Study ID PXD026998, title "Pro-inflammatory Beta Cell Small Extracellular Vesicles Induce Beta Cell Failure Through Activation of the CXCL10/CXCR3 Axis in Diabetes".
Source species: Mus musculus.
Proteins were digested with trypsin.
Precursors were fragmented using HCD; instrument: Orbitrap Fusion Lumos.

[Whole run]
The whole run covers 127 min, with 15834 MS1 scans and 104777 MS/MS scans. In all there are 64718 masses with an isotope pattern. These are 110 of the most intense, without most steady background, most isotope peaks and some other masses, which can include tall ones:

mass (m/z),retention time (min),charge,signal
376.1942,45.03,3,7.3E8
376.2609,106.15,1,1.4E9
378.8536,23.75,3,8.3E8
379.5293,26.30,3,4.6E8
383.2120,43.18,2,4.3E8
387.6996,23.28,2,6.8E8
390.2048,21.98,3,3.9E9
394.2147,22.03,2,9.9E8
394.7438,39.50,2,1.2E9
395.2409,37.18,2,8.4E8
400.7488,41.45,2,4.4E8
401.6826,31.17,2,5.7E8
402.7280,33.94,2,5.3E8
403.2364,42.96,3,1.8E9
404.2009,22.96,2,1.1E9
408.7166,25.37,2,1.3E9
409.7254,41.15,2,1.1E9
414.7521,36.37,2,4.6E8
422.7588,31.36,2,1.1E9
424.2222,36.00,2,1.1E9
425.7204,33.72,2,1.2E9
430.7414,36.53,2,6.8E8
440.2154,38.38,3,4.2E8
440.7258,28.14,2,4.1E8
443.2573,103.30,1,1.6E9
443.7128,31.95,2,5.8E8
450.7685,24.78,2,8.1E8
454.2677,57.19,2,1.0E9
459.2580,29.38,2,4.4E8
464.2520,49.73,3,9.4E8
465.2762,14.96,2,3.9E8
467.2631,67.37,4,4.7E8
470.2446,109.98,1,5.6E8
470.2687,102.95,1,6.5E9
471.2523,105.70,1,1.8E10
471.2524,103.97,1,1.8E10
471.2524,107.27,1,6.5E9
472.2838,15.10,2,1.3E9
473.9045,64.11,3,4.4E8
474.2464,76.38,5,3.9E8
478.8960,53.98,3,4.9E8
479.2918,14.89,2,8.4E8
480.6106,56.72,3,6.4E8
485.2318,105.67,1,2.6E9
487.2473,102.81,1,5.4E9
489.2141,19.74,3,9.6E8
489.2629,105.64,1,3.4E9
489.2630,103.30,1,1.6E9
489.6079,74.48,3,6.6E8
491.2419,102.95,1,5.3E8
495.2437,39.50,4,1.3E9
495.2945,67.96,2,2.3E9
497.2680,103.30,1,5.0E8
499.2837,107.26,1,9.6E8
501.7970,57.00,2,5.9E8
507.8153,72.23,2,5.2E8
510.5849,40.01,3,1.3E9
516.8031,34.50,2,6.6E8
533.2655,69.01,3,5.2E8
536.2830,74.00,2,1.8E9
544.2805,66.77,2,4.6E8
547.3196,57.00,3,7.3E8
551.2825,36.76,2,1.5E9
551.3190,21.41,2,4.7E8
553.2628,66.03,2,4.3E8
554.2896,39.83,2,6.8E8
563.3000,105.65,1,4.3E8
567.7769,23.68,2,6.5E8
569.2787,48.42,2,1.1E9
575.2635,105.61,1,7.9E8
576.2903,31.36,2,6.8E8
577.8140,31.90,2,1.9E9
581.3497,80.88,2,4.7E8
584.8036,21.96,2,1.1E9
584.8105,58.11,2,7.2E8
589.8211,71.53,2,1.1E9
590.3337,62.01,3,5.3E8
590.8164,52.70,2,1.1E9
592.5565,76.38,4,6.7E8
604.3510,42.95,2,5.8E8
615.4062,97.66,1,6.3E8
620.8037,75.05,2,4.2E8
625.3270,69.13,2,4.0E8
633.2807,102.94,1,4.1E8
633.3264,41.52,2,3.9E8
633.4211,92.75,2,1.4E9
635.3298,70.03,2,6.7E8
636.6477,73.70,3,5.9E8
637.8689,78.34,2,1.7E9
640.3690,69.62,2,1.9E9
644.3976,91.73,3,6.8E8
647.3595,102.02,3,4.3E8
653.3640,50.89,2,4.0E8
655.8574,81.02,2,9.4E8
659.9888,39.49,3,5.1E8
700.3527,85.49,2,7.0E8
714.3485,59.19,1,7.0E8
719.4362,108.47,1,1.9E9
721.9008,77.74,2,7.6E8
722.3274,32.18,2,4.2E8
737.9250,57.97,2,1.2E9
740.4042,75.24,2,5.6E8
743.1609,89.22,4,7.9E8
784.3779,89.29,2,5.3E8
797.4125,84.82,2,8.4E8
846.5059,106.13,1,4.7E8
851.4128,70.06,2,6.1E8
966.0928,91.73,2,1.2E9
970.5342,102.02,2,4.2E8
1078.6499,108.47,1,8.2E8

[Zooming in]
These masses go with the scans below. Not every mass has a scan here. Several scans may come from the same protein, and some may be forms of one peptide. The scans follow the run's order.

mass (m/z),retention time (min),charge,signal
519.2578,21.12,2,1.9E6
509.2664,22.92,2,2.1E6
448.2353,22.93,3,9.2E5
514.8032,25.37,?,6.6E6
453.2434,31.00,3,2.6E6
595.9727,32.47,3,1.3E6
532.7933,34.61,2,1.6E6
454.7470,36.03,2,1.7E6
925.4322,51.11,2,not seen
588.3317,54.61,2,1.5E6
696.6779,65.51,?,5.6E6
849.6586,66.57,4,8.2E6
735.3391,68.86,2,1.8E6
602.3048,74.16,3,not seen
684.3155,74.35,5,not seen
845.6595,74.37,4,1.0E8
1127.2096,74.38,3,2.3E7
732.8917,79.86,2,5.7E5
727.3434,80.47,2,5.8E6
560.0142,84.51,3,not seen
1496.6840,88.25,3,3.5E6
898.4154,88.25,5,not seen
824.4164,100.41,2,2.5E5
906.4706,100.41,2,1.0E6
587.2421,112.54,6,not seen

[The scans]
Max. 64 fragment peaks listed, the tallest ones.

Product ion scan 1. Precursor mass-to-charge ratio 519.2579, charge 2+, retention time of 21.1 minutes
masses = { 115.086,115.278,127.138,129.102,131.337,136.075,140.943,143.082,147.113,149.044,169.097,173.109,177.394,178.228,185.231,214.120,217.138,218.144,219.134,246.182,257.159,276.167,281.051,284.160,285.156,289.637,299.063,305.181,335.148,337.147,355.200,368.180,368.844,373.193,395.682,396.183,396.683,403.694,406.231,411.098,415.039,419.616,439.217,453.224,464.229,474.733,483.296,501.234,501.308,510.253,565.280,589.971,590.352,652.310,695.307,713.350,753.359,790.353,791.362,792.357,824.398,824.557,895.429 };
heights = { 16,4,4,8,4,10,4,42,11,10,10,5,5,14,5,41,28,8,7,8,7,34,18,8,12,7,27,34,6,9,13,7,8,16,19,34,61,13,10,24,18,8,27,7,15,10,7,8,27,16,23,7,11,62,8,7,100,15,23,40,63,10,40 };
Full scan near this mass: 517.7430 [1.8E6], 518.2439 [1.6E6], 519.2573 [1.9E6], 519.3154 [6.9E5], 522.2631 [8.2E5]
Proposed sequence: AAAAENTFSR
Probability: 80%
Annotated peaks:
  115.086 a2
  143.082 b2
  214.120 b3
  285.156 b4
  368.180 y6-H2O++
  396.183 b5-H2O
  403.694 y7-H2O++
  439.217 y8-H2O++
  474.733 y9-H2O++
  510.253 prec-H2O++
  753.359 y6
  824.398 y7
  895.429 y8

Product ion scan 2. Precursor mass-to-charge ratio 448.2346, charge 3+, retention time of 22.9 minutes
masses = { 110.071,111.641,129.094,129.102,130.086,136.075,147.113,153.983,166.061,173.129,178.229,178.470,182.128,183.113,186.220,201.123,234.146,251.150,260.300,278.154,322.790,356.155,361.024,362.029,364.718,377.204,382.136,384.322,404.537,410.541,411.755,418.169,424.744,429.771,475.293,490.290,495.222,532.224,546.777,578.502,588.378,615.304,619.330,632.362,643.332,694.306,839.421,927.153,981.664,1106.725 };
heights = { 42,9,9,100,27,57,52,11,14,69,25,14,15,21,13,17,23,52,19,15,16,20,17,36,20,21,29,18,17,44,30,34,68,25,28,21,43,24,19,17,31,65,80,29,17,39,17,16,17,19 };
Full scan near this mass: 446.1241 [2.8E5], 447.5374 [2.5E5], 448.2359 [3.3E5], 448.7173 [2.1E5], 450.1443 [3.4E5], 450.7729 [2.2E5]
Proposed sequence: IHEDTKEITEK
Probability: 99%
Annotated peaks:
  110.071 imm. H
  129.102 y1-H2O
  130.086 y1-NH3
  147.113 y1
  251.150 b2
  377.204 y3
  382.136 int. HED
  410.541 y10+++
  424.744 y7++
  490.290 y4
  495.222 b4
  546.777 y9++
  615.304 y10++
  619.330 y5

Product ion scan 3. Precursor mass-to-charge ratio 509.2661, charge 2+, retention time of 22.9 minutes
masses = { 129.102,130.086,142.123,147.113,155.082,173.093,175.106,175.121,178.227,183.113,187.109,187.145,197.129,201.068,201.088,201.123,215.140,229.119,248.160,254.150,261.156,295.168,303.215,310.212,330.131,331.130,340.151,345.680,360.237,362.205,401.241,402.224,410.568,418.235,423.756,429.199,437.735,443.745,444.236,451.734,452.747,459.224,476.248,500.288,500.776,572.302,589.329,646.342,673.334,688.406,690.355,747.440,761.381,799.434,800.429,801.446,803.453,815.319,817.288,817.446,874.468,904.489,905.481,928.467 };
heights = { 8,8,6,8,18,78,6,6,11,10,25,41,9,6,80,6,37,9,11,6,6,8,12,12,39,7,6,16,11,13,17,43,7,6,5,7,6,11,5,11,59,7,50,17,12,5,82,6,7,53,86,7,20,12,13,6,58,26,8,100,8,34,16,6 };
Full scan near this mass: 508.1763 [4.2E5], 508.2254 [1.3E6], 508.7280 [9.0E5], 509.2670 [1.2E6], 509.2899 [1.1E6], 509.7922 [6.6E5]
Proposed sequence: AEEVINNTK
Probability: 99%
Annotated peaks:
  129.102 y1-H2O
  130.086 y1-NH3
  147.113 y1
  173.093 a2
  201.088 b2
  201.123 int. EV-CO
  229.119 int. EV
  248.160 y2
  295.168 y5++
  330.131 b3
  362.205 y3
  429.199 b4
  459.224 y4-NH3
  476.248 y4
  572.302 y5-NH3
  589.329 y5
  688.406 y6
  799.434 y7-H2O
  800.429 y7-NH3
  817.446 y7
  928.467 y8-H2O

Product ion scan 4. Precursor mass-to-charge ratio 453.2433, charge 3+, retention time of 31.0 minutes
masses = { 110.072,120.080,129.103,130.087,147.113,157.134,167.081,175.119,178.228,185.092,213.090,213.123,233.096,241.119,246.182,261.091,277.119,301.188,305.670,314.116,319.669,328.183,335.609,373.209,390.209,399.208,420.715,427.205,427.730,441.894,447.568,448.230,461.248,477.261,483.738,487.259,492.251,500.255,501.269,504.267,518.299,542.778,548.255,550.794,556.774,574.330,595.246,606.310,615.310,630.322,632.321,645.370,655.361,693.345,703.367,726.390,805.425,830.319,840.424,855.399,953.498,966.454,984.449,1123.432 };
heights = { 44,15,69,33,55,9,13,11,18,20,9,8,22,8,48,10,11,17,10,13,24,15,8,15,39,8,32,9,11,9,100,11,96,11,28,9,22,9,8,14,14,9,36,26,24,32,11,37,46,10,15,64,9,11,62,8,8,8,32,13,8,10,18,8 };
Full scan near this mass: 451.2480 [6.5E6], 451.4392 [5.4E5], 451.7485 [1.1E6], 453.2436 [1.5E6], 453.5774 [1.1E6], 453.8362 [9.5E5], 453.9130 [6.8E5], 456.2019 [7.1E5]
Proposed sequence: KEFLHAQEEVK
Probability: 99%
Annotated peaks:
  110.072 imm. H
  120.080 imm. F
  129.103 y1-H2O
  130.087 y1-NH3
  147.113 y1
  241.119 b2-NH3
  246.182 y2
  277.119 int. EF
  319.669 b5-NH3++
  328.183 b5++
  420.715 y7++
  427.730 b7++
  447.568 prec-NH3+++
  477.261 y8++
  483.738 b8-NH3++
  492.251 b8++
  501.269 b4-NH3
  504.267 y4
  518.299 b4
  548.255 b9-NH3++
  550.794 y9++
  556.774 b9++
  606.310 b10++
  615.310 y10++
  632.321 y5
  655.361 b5
  703.367 y6
  726.390 b6
  840.424 y7
  953.498 y8

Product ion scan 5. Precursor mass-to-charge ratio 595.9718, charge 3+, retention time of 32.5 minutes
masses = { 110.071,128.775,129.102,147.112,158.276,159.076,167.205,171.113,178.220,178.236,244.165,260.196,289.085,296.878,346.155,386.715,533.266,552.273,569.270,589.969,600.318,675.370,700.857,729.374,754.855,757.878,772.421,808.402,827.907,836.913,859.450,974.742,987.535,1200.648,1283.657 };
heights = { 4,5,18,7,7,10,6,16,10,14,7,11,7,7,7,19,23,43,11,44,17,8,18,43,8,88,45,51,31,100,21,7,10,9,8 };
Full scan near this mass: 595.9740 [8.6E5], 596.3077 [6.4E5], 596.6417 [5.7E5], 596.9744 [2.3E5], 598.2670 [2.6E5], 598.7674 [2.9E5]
Proposed sequence: LGTGGGGSPDKSPSAQELK
Probability: 99%
Annotated peaks:
  129.102 y1-H2O
  147.112 y1
  159.076 int. GT
  171.113 b2
  244.165 a3
  260.196 y2
  386.715 y7++
  569.270 b8-H2O
  589.969 prec-H2O+++
  600.318 y11++
  675.370 y6
  700.857 y14++
  729.374 y15++
  754.855 b17-H2O++
  757.878 y16++
  772.421 y7
  808.402 y17++
  827.907 y18-H2O++
  836.913 y18++
  859.450 y8
  987.535 y9

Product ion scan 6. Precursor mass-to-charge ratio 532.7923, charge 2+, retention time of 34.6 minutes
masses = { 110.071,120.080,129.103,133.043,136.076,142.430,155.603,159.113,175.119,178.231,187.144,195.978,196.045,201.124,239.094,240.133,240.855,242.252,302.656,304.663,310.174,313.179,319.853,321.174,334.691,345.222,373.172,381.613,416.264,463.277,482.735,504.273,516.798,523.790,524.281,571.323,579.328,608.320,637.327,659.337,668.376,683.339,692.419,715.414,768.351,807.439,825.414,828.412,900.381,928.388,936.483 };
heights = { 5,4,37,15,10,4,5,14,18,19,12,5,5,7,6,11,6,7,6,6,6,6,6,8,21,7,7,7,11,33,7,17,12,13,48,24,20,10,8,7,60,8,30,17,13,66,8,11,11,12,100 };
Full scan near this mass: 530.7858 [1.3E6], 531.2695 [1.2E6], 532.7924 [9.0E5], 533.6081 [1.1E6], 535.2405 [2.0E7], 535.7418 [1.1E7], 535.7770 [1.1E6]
Proposed sequence: KEDLYLQR
Probability: 99%
Annotated peaks:
  136.076 imm. Y
  175.119 y1
  240.133 b2-H2O
  373.172 b3
  416.264 y3
  523.790 prec-H2O++
  524.281 prec-NH3++
  579.328 y4
  692.419 y5
  807.439 y6
  936.483 y7

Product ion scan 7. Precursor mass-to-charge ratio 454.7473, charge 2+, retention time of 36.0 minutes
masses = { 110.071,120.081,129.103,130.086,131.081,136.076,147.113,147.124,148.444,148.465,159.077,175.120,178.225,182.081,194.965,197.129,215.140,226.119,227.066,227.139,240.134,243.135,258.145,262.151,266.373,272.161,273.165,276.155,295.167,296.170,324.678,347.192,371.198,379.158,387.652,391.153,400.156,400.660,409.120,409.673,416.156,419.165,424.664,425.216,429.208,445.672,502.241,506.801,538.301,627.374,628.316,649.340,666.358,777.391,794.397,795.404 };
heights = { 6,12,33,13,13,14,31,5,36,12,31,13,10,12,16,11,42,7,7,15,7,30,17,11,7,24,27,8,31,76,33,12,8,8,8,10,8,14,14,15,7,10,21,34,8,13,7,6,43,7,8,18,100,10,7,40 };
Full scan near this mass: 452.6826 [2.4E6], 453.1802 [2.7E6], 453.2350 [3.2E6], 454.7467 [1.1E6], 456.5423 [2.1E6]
Proposed sequence: LEQLYSR
Probability: 99%
Annotated peaks:
  136.076 imm. Y
  175.120 y1
  215.140 a2
  243.135 b2
  262.151 y2
  324.678 y5-H2O++
  371.198 b3
  425.216 y3
  538.301 y4
  649.340 y5-NH3
  666.358 y5
  777.391 y6-H2O
  795.404 y6

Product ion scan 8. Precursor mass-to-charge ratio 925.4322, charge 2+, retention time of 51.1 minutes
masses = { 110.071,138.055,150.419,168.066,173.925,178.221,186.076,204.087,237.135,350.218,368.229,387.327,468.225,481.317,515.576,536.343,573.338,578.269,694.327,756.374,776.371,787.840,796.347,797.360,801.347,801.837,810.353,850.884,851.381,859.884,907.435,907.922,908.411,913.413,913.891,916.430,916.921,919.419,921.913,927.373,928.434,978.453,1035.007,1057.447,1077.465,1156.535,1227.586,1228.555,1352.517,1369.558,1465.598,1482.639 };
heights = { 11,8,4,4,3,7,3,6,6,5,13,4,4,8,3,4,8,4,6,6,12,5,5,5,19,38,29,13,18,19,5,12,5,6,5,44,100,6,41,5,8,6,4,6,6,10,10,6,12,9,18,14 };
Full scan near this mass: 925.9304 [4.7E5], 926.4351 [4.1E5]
Proposed sequence: QQTQHAVEGDC(cam)DIHVL
Probability: 99%
Annotated peaks:
  110.071 imm. H
  237.135 int. HV
  350.218 y3-H2O
  368.229 y3
  468.225 b4-H2O
  481.317 y4
  694.327 b6
  756.374 y6
  776.371 b7-NH3
  797.360 y14++
  801.347 b14-H2O++
  801.837 b14-NH3++
  810.353 b14++
  850.884 b15-H2O++
  851.381 b15-NH3++
  859.884 b15++
  916.430 prec-H2O++
  916.921 prec-NH3++
  928.434 y8
  1057.447 y9
  1077.465 b10-NH3
  1156.535 y10
  1227.586 y11
  1352.517 b12-NH3
  1369.558 b12
  1465.598 b13-NH3
  1482.639 b13

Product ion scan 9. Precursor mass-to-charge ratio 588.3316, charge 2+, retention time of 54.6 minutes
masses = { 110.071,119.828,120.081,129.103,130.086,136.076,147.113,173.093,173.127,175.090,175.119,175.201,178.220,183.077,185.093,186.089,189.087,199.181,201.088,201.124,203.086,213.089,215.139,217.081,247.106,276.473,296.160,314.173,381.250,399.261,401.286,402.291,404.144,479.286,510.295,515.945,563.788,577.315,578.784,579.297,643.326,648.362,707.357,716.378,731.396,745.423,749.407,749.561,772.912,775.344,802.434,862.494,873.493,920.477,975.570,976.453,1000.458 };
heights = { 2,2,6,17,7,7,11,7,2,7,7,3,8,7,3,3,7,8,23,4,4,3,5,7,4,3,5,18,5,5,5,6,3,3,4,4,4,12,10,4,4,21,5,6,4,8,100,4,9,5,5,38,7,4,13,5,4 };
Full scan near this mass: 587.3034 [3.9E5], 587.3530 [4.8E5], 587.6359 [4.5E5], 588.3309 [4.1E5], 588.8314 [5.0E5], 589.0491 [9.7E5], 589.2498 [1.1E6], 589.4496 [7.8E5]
Proposed sequence: EALITASETLK
Probability: 99%
Annotated peaks:
  129.103 y1-H2O
  130.086 y1-NH3
  147.113 y1
  173.093 a2
  183.077 b2-H2O
  189.087 int. SE-CO
  201.088 b2
  215.139 int. IT
  217.081 int. SE
  296.160 b3-H2O
  314.173 b3
  399.261 int. ALIT
  479.286 y9-H2O++
  510.295 b5-H2O
  577.315 y5
  648.362 y6
  731.396 y7-H2O
  749.407 y7
  862.494 y8
  975.570 y9

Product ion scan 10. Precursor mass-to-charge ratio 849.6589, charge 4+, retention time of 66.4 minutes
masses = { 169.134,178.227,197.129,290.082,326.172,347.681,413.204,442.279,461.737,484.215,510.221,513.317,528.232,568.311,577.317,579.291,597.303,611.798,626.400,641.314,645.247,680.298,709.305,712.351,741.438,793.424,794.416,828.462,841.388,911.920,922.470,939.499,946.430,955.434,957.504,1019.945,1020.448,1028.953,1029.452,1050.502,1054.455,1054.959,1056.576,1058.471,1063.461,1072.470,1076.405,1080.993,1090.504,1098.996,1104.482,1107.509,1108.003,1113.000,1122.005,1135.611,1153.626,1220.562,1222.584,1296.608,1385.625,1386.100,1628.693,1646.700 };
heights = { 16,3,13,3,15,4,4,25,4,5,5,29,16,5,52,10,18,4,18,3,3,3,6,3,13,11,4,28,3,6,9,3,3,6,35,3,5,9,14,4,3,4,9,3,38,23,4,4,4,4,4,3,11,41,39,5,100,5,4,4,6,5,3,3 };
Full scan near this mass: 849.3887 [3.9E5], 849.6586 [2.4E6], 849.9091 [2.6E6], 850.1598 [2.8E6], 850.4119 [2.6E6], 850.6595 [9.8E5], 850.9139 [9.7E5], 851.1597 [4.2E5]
Proposed sequence: SGTHTLPVEQGDMQGHFSM(ox)SVPVESDIAPVAR
Probability: 98%
Annotated peaks:
  169.134 int. PV-CO
  197.129 int. PV
  326.172 int. PVE
  347.681 b7++
  413.204 int. PVES
  442.279 y4
  461.737 b9++
  484.215 b5
  513.317 y5
  528.232 int. PVESD
  568.311 y11-H2O++
  577.317 y11++
  579.291 b6-H2O
  597.303 b6
  611.798 b12++
  626.400 y6
  641.314 int. PVESDI
  741.438 y7
  793.424 b8
  828.462 y8
  911.920 b17++
  922.470 b9
  939.499 y9-H2O
  946.430 b18-H2O++
  955.434 b18++
  957.504 y9
  1019.945 b19-H2O++
  1020.448 b19-NH3++
  1028.953 b19++
  1029.452 b19++ iso1
  1056.576 y10
  1063.461 b20-H2O++
  1072.470 b20++
  1113.000 b21-H2O++
  1122.005 b21++
  1135.611 y11-H2O
  1153.626 y11
  1222.584 b12
  1385.625 b26++

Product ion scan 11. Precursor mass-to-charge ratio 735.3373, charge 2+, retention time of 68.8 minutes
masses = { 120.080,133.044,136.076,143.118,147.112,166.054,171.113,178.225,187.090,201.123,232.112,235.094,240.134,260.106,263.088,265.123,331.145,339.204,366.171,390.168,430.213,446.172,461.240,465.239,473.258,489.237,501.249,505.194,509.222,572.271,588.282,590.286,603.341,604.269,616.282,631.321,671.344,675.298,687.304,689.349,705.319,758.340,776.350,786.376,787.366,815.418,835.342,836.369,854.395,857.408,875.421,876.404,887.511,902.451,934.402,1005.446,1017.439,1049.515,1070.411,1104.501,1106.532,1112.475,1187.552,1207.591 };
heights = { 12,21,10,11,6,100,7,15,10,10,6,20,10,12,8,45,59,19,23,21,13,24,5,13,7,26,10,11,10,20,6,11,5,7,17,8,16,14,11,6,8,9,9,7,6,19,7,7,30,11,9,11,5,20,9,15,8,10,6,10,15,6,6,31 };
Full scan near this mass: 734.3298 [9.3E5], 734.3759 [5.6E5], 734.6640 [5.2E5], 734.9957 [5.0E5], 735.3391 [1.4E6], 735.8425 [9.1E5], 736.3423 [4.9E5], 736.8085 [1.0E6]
Proposed sequence: GIC(cam)VADPYEVTVM(ox)
Probability: 99%
Annotated peaks:
  133.044 imm. C(cam)
  136.076 imm. Y
  143.118 a2
  166.054 y1
  171.113 b2
  201.123 y2-CH4SO
  232.112 int. C(cam)V-CO
  260.106 int. C(cam)V
  265.123 y2
  331.145 b3
  366.171 y3
  390.168 int. PYE
  430.213 b4
  446.172 int. C(cam)VAD
  465.239 y4
  473.258 a5
  489.237 int. PYEV
  501.249 b5
  505.194 int. DPYE
  588.282 a6
  590.286 int. PYEVT
  616.282 b6
  689.349 int. PYEVTV
  854.395 y7
  876.404 b8
  1005.446 b9
  1104.501 b10
  1187.552 b11-H2O

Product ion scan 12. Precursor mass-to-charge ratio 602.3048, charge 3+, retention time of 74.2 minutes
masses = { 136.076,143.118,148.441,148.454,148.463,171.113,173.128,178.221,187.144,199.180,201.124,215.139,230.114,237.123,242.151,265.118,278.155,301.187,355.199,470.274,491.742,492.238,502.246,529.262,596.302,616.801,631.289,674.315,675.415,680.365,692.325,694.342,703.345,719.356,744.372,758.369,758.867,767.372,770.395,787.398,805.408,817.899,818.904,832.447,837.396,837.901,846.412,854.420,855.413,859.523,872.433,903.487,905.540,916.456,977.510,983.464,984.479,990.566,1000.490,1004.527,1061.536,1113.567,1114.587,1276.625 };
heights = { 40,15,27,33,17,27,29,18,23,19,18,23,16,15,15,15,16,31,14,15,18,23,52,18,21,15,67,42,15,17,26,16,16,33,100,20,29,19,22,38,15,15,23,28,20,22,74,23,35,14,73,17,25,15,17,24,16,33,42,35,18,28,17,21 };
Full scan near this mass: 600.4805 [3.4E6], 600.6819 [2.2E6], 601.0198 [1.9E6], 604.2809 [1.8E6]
Proposed sequence: LGTQEYLQQLESHMK
Probability: 99%
Annotated peaks:
  136.076 imm. Y
  143.118 a2
  171.113 b2
  230.114 int. TQ
  242.151 int. LQ
  278.155 y2
  491.742 y8-H2O++
  492.238 y8-NH3++
  502.246 y4
  529.262 b5
  596.302 prec-H2O+++
  631.289 y5
  674.315 b6-H2O
  692.325 b6
  694.342 y11-H2O++
  703.345 y11++
  744.372 y6
  758.369 y12-H2O++
  758.867 y12-NH3++
  767.372 y12++
  787.398 b7-H2O
  805.408 b7
  817.899 y13++
  837.396 y14-H2O++
  837.901 y14-NH3++
  846.412 y14++
  854.420 y7-H2O
  855.413 y7-NH3
  872.433 y7
  983.464 y8-NH3
  1000.490 y8
  1061.536 b9
  1113.567 y9
  1276.625 y10

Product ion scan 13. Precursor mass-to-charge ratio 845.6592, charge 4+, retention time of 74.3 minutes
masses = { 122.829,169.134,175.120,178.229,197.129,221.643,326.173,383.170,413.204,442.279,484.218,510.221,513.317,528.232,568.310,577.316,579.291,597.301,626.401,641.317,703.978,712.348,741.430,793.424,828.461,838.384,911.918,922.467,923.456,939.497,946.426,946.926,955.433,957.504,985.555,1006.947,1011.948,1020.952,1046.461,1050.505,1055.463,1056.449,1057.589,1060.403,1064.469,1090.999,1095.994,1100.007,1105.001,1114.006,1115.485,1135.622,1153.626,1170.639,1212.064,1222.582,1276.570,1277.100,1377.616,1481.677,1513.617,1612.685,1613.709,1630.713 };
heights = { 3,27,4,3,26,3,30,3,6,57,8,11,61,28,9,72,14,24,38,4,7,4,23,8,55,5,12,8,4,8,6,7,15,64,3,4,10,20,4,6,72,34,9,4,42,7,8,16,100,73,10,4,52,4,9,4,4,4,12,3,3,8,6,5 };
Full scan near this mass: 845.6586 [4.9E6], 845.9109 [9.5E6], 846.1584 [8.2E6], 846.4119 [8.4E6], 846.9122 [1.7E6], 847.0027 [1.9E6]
Relative to scan 10, this peptide measures about 16.00 Da lighter. The peaks in common include scan 10's y4, y5, y6, y7, y8, y9, y11 and y11++. Moved by the same mass, divided by the ion's charge: scan 10's b19++ to 1020.952, b20++ to 1064.469, b21++ to 1114.006, b26++ to 1377.616.
Proposed sequence: SGTHTLPVEQGDMQGHFSMSVPVESDIAPVAR
Probability: 99%
Annotated peaks:
  169.134 int. PV-CO
  175.120 y1
  197.129 int. PV
  221.643 y4++
  326.173 int. PVE
  383.170 b4
  413.204 int. PVES
  442.279 y4
  484.218 b5
  513.317 y5
  528.232 int. PVESD
  568.310 y11-H2O++
  577.316 y11++
  579.291 b6-H2O
  597.301 b6
  626.401 y6
  641.317 int. PVESDI
  741.430 y7
  793.424 b8
  828.461 y8
  838.384 b16++
  911.918 b17++
  922.467 b9
  939.497 y9-H2O
  946.426 b18-H2O++
  946.926 b18-NH3++
  955.433 b18++
  957.504 y9
  1011.948 b19-H2O++
  1020.952 b19++
  1055.463 b20-H2O++
  1064.469 b20++
  1105.001 b21-H2O++
  1114.006 b21++
  1135.622 y11-H2O
  1153.626 y11
  1212.064 b23++
  1222.582 b12
  1377.616 b26++
  1481.677 b14

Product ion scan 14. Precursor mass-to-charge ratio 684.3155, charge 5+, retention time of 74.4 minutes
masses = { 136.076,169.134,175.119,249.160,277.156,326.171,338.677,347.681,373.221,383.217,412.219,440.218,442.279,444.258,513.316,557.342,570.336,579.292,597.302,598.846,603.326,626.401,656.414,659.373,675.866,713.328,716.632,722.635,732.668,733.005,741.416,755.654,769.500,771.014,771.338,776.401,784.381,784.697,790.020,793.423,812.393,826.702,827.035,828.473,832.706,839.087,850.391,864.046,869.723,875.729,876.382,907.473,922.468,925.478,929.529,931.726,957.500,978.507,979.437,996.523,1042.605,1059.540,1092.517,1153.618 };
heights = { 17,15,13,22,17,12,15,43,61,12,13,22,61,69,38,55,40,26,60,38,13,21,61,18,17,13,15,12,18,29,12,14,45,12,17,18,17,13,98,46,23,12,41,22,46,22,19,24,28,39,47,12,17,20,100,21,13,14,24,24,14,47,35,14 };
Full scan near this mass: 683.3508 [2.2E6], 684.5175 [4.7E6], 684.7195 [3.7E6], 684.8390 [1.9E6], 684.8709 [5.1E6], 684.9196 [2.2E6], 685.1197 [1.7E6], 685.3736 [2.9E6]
Proposed sequence: SGTHTLPVEQGDMQGHFSMSVPVESDIAPVAR and a calcium ion in place of two protons (+37.947 Da), position not fixed by the fragments
Probability: 40%
Annotated peaks:
  175.119 y1
  326.171 int. PVE
  338.677 b7-H2O++
  347.681 b7++
  442.279 y4
  513.316 y5
  579.292 b6-H2O
  597.302 b6
  626.401 y6
  722.635 b20+++
  755.654 b21+++
  771.014 y21+++
  790.020 y22+++
  793.423 b8
  832.706 y23+++
  864.046 b24+++
  875.729 y24+++
  922.468 b9
  957.500 y9
  1153.618 y11

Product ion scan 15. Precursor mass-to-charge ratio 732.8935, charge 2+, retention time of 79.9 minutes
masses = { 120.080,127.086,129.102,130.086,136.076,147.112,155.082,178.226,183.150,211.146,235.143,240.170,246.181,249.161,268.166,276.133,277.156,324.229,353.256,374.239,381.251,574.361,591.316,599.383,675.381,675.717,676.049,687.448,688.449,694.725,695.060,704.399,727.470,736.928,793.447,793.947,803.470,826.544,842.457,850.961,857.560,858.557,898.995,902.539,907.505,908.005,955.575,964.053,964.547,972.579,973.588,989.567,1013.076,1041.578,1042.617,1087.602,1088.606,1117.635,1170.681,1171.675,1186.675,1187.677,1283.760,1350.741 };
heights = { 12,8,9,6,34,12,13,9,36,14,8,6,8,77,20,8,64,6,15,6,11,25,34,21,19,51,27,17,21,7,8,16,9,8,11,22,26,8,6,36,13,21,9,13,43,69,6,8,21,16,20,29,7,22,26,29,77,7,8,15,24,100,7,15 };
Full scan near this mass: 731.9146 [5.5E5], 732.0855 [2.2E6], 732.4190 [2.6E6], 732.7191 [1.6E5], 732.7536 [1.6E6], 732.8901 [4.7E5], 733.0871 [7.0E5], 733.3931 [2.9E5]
Proposed sequence: EAFQSVVLPAFEK
Probability: 90%
Annotated peaks:
  120.080 imm. F
  129.102 y1-H2O
  130.086 y1-NH3
  147.112 y1
  591.316 y5
  704.399 y6
  803.470 y7
  902.539 y8
  989.567 y9
  1117.635 y10
Probable second peptide in the scan: IGPILDNSTLQSEVKPILEK/3 at m/z 732.08, with b3 268.166, b4 381.251, y6 727.470, y7 826.544, y9 1042.617, y10 1170.681, y11 1283.760

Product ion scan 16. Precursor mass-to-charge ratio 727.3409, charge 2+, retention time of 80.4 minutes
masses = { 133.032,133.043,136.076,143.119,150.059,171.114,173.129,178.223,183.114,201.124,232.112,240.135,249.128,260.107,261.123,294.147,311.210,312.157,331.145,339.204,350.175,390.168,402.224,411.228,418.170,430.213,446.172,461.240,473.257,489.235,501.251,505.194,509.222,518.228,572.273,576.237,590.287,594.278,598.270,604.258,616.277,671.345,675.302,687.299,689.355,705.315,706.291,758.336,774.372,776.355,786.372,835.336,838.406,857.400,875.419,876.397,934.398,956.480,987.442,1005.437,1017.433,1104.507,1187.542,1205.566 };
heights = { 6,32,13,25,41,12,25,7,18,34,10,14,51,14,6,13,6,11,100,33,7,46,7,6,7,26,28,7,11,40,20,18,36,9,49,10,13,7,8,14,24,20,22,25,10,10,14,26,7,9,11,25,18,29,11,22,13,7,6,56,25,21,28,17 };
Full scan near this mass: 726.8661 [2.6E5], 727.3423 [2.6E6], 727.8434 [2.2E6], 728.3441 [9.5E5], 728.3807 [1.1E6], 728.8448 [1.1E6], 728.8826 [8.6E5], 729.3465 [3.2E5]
Against scan 11, this peptide measures about 15.99 Da lighter. The peaks in common include that scan's b2, b3, b4, b5, b6, b8, b9 and b10. Shifted by that mass: that scan's y1 to 150.059, y2 to 249.128, y3 to 350.175, y7 to 838.406.
Proposed sequence: GIC(cam)VADPYEVTVM
Probability: 99%
Annotated peaks:
  133.043 imm. C(cam)
  136.076 imm. Y
  143.119 a2
  150.059 y1
  171.114 b2
  249.128 y2
  331.145 b3
  350.175 y3
  390.168 int. PYE
  430.213 b4
  446.172 int. C(cam)VAD
  473.257 a5
  489.235 int. PYEV
  501.251 b5
  505.194 int. DPYE
  590.287 int. PYEVT
  598.270 b6-H2O
  616.277 b6
  689.355 int. PYEVTV
  838.406 y7
  876.397 b8
  1005.437 b9
  1104.507 b10
  1187.542 b11-H2O
  1205.566 b11

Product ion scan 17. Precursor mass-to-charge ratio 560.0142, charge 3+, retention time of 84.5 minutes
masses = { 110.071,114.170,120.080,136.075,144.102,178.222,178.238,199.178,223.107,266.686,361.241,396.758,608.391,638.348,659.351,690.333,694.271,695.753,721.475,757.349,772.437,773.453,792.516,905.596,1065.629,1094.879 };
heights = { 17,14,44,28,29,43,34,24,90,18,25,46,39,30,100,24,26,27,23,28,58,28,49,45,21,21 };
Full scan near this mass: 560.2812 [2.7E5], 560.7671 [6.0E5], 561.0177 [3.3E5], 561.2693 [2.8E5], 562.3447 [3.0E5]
Proposed sequence: none found

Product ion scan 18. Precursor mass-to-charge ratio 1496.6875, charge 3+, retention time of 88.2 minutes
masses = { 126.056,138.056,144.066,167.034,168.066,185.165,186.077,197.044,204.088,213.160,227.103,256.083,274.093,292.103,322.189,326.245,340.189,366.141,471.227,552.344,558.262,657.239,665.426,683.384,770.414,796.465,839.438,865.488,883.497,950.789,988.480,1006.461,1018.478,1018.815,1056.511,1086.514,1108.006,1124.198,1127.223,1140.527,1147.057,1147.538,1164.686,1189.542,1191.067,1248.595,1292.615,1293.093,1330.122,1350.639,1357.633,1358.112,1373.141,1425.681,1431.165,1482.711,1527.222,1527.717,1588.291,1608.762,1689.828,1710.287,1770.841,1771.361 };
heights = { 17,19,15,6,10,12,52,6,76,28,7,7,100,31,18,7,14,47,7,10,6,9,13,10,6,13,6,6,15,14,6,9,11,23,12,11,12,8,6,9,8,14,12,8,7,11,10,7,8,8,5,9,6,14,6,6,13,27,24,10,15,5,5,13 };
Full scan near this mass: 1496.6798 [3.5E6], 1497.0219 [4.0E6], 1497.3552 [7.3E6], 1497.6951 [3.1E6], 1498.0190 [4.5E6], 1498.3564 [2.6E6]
Proposed sequence: not identified

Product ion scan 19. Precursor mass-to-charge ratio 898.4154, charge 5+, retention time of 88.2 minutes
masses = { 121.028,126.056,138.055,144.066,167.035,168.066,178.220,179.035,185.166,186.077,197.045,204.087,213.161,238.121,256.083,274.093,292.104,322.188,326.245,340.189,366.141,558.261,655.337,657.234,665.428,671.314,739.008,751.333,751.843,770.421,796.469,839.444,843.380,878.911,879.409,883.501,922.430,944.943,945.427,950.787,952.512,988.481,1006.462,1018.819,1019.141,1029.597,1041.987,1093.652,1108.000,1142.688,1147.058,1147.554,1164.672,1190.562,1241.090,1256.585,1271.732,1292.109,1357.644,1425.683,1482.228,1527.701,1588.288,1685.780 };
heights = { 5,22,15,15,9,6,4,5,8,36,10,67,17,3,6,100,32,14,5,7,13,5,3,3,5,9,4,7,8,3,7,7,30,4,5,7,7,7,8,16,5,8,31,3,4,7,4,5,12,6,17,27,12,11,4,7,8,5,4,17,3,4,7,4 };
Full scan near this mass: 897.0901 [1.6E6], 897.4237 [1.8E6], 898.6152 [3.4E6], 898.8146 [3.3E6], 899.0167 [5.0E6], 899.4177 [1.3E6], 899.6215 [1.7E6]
Proposed sequence: no confident match

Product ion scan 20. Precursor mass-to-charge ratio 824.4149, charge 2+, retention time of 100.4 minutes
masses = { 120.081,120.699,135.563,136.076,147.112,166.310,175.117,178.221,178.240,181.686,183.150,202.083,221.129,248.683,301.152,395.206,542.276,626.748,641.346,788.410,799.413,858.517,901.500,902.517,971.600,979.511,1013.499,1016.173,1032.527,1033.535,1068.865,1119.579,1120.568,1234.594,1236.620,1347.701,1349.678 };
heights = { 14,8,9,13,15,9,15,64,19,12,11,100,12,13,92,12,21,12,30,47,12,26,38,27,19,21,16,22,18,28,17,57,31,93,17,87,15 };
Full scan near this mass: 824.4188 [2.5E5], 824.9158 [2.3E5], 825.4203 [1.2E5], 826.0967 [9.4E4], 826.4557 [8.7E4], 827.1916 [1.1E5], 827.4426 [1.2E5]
Proposed sequence: SNVIDSMLFVFGYR
Probability: 99%
Annotated peaks:
  120.081 imm. F
  136.076 imm. Y
  175.117 y1
  202.083 b2
  301.152 b3
  395.206 y3
  542.276 y4
  641.346 y5
  788.410 y6
  901.500 y7
  1032.527 y8
  1119.579 y9
  1234.594 y10
  1236.620 b11-NH3
  1347.701 y11

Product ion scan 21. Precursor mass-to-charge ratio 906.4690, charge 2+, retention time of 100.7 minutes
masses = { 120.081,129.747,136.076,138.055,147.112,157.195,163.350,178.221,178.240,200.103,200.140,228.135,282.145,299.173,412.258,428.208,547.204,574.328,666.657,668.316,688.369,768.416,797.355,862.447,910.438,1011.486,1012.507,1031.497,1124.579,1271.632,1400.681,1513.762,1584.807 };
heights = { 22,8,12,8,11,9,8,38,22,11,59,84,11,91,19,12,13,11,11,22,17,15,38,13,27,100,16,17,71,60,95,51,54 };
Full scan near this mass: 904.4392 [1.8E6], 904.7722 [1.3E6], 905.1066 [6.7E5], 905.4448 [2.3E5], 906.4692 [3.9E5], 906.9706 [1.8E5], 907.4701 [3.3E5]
Proposed sequence: NIAIEFLTLENEMFK
Probability: 99%
Annotated peaks:
  120.081 imm. F
  147.112 y1
  200.140 a2
  228.135 b2
  282.145 b3-NH3
  299.173 b3
  412.258 b4
  668.316 y5
  688.369 b6
  797.355 y6
  910.438 y7
  1011.486 y8
  1124.579 y9
  1271.632 y10
  1400.681 y11
  1513.762 y12
  1584.807 y13

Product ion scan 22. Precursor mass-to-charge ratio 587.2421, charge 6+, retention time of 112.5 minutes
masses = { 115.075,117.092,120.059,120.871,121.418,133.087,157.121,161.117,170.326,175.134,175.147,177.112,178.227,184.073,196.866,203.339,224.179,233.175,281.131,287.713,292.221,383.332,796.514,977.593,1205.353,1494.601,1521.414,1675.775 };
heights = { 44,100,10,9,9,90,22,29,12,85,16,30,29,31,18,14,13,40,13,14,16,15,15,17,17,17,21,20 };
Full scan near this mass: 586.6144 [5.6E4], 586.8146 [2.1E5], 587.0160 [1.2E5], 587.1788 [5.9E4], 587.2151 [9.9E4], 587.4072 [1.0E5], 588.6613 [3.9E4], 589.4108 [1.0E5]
Proposed sequence: not identified

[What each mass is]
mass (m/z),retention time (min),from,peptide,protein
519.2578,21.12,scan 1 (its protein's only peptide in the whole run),AAAAENTFSR (uncertain),"Znf618, if the peptide is right (rests on one peptide)"
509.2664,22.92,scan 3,AEEVINNTK,Smc4
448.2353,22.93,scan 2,IHEDTKEITEK,Smc4
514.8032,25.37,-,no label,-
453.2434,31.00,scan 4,KEFLHAQEEVK,Psmc4
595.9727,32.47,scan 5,LGTGGGGSPDKSPSAQELK,Stub1
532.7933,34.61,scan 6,KEDLYLQR,Smc4
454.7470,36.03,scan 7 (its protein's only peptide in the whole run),LEQLYSR,Dcun1d2 (rests on one peptide)
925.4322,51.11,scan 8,QQTQHAVEGDC(cam)DIHVL,-
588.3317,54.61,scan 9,EALITASETLK,Smc4
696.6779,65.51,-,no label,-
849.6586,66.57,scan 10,SGTHTLPVEQGDMQGHFSM(ox)SVPVESDIAPVAR,-
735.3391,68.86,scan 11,GIC(cam)VADPYEVTVM(ox),-
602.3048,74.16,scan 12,LGTQEYLQQLESHMK,Edc4
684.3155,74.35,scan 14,SGTHTLPVEQGDMQGHFSMSVPVESDIAPVAR with a calcium ion in place of two protons (+37.947 Da) (unlocalised) (only a guess),-
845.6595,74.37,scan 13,SGTHTLPVEQGDMQGHFSMSVPVESDIAPVAR,-
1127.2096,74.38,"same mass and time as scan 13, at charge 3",SGTHTLPVEQGDMQGHFSMSVPVESDIAPVAR,-
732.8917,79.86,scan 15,EAFQSVVLPAFEK,Edc4
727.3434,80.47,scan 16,GIC(cam)VADPYEVTVM,-
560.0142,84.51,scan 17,no label,-
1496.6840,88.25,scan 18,no label,-
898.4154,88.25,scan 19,no label,-
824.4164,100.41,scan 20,SNVIDSMLFVFGYR,Smc4
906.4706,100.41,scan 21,NIAIEFLTLENEMFK,Smc4
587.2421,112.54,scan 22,no label,-

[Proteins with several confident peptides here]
- Scans 2, 3, 6, 9, 20 and 21: 6 peptides of Structural maintenance of chromosomes protein 4 (Smc4, Q8CG47). These scans cover residues 118-131, 301-315, 342-352, 523-533, 967-975 and 1097-1104 of its 1286 residues.
- Scans 12 and 15: 2 peptides of Enhancer of mRNA-decapping protein 4 (Edc4, Q3UJB9). These scans cover residues 1121-1133 and 1148-1162 of its 1406 residues.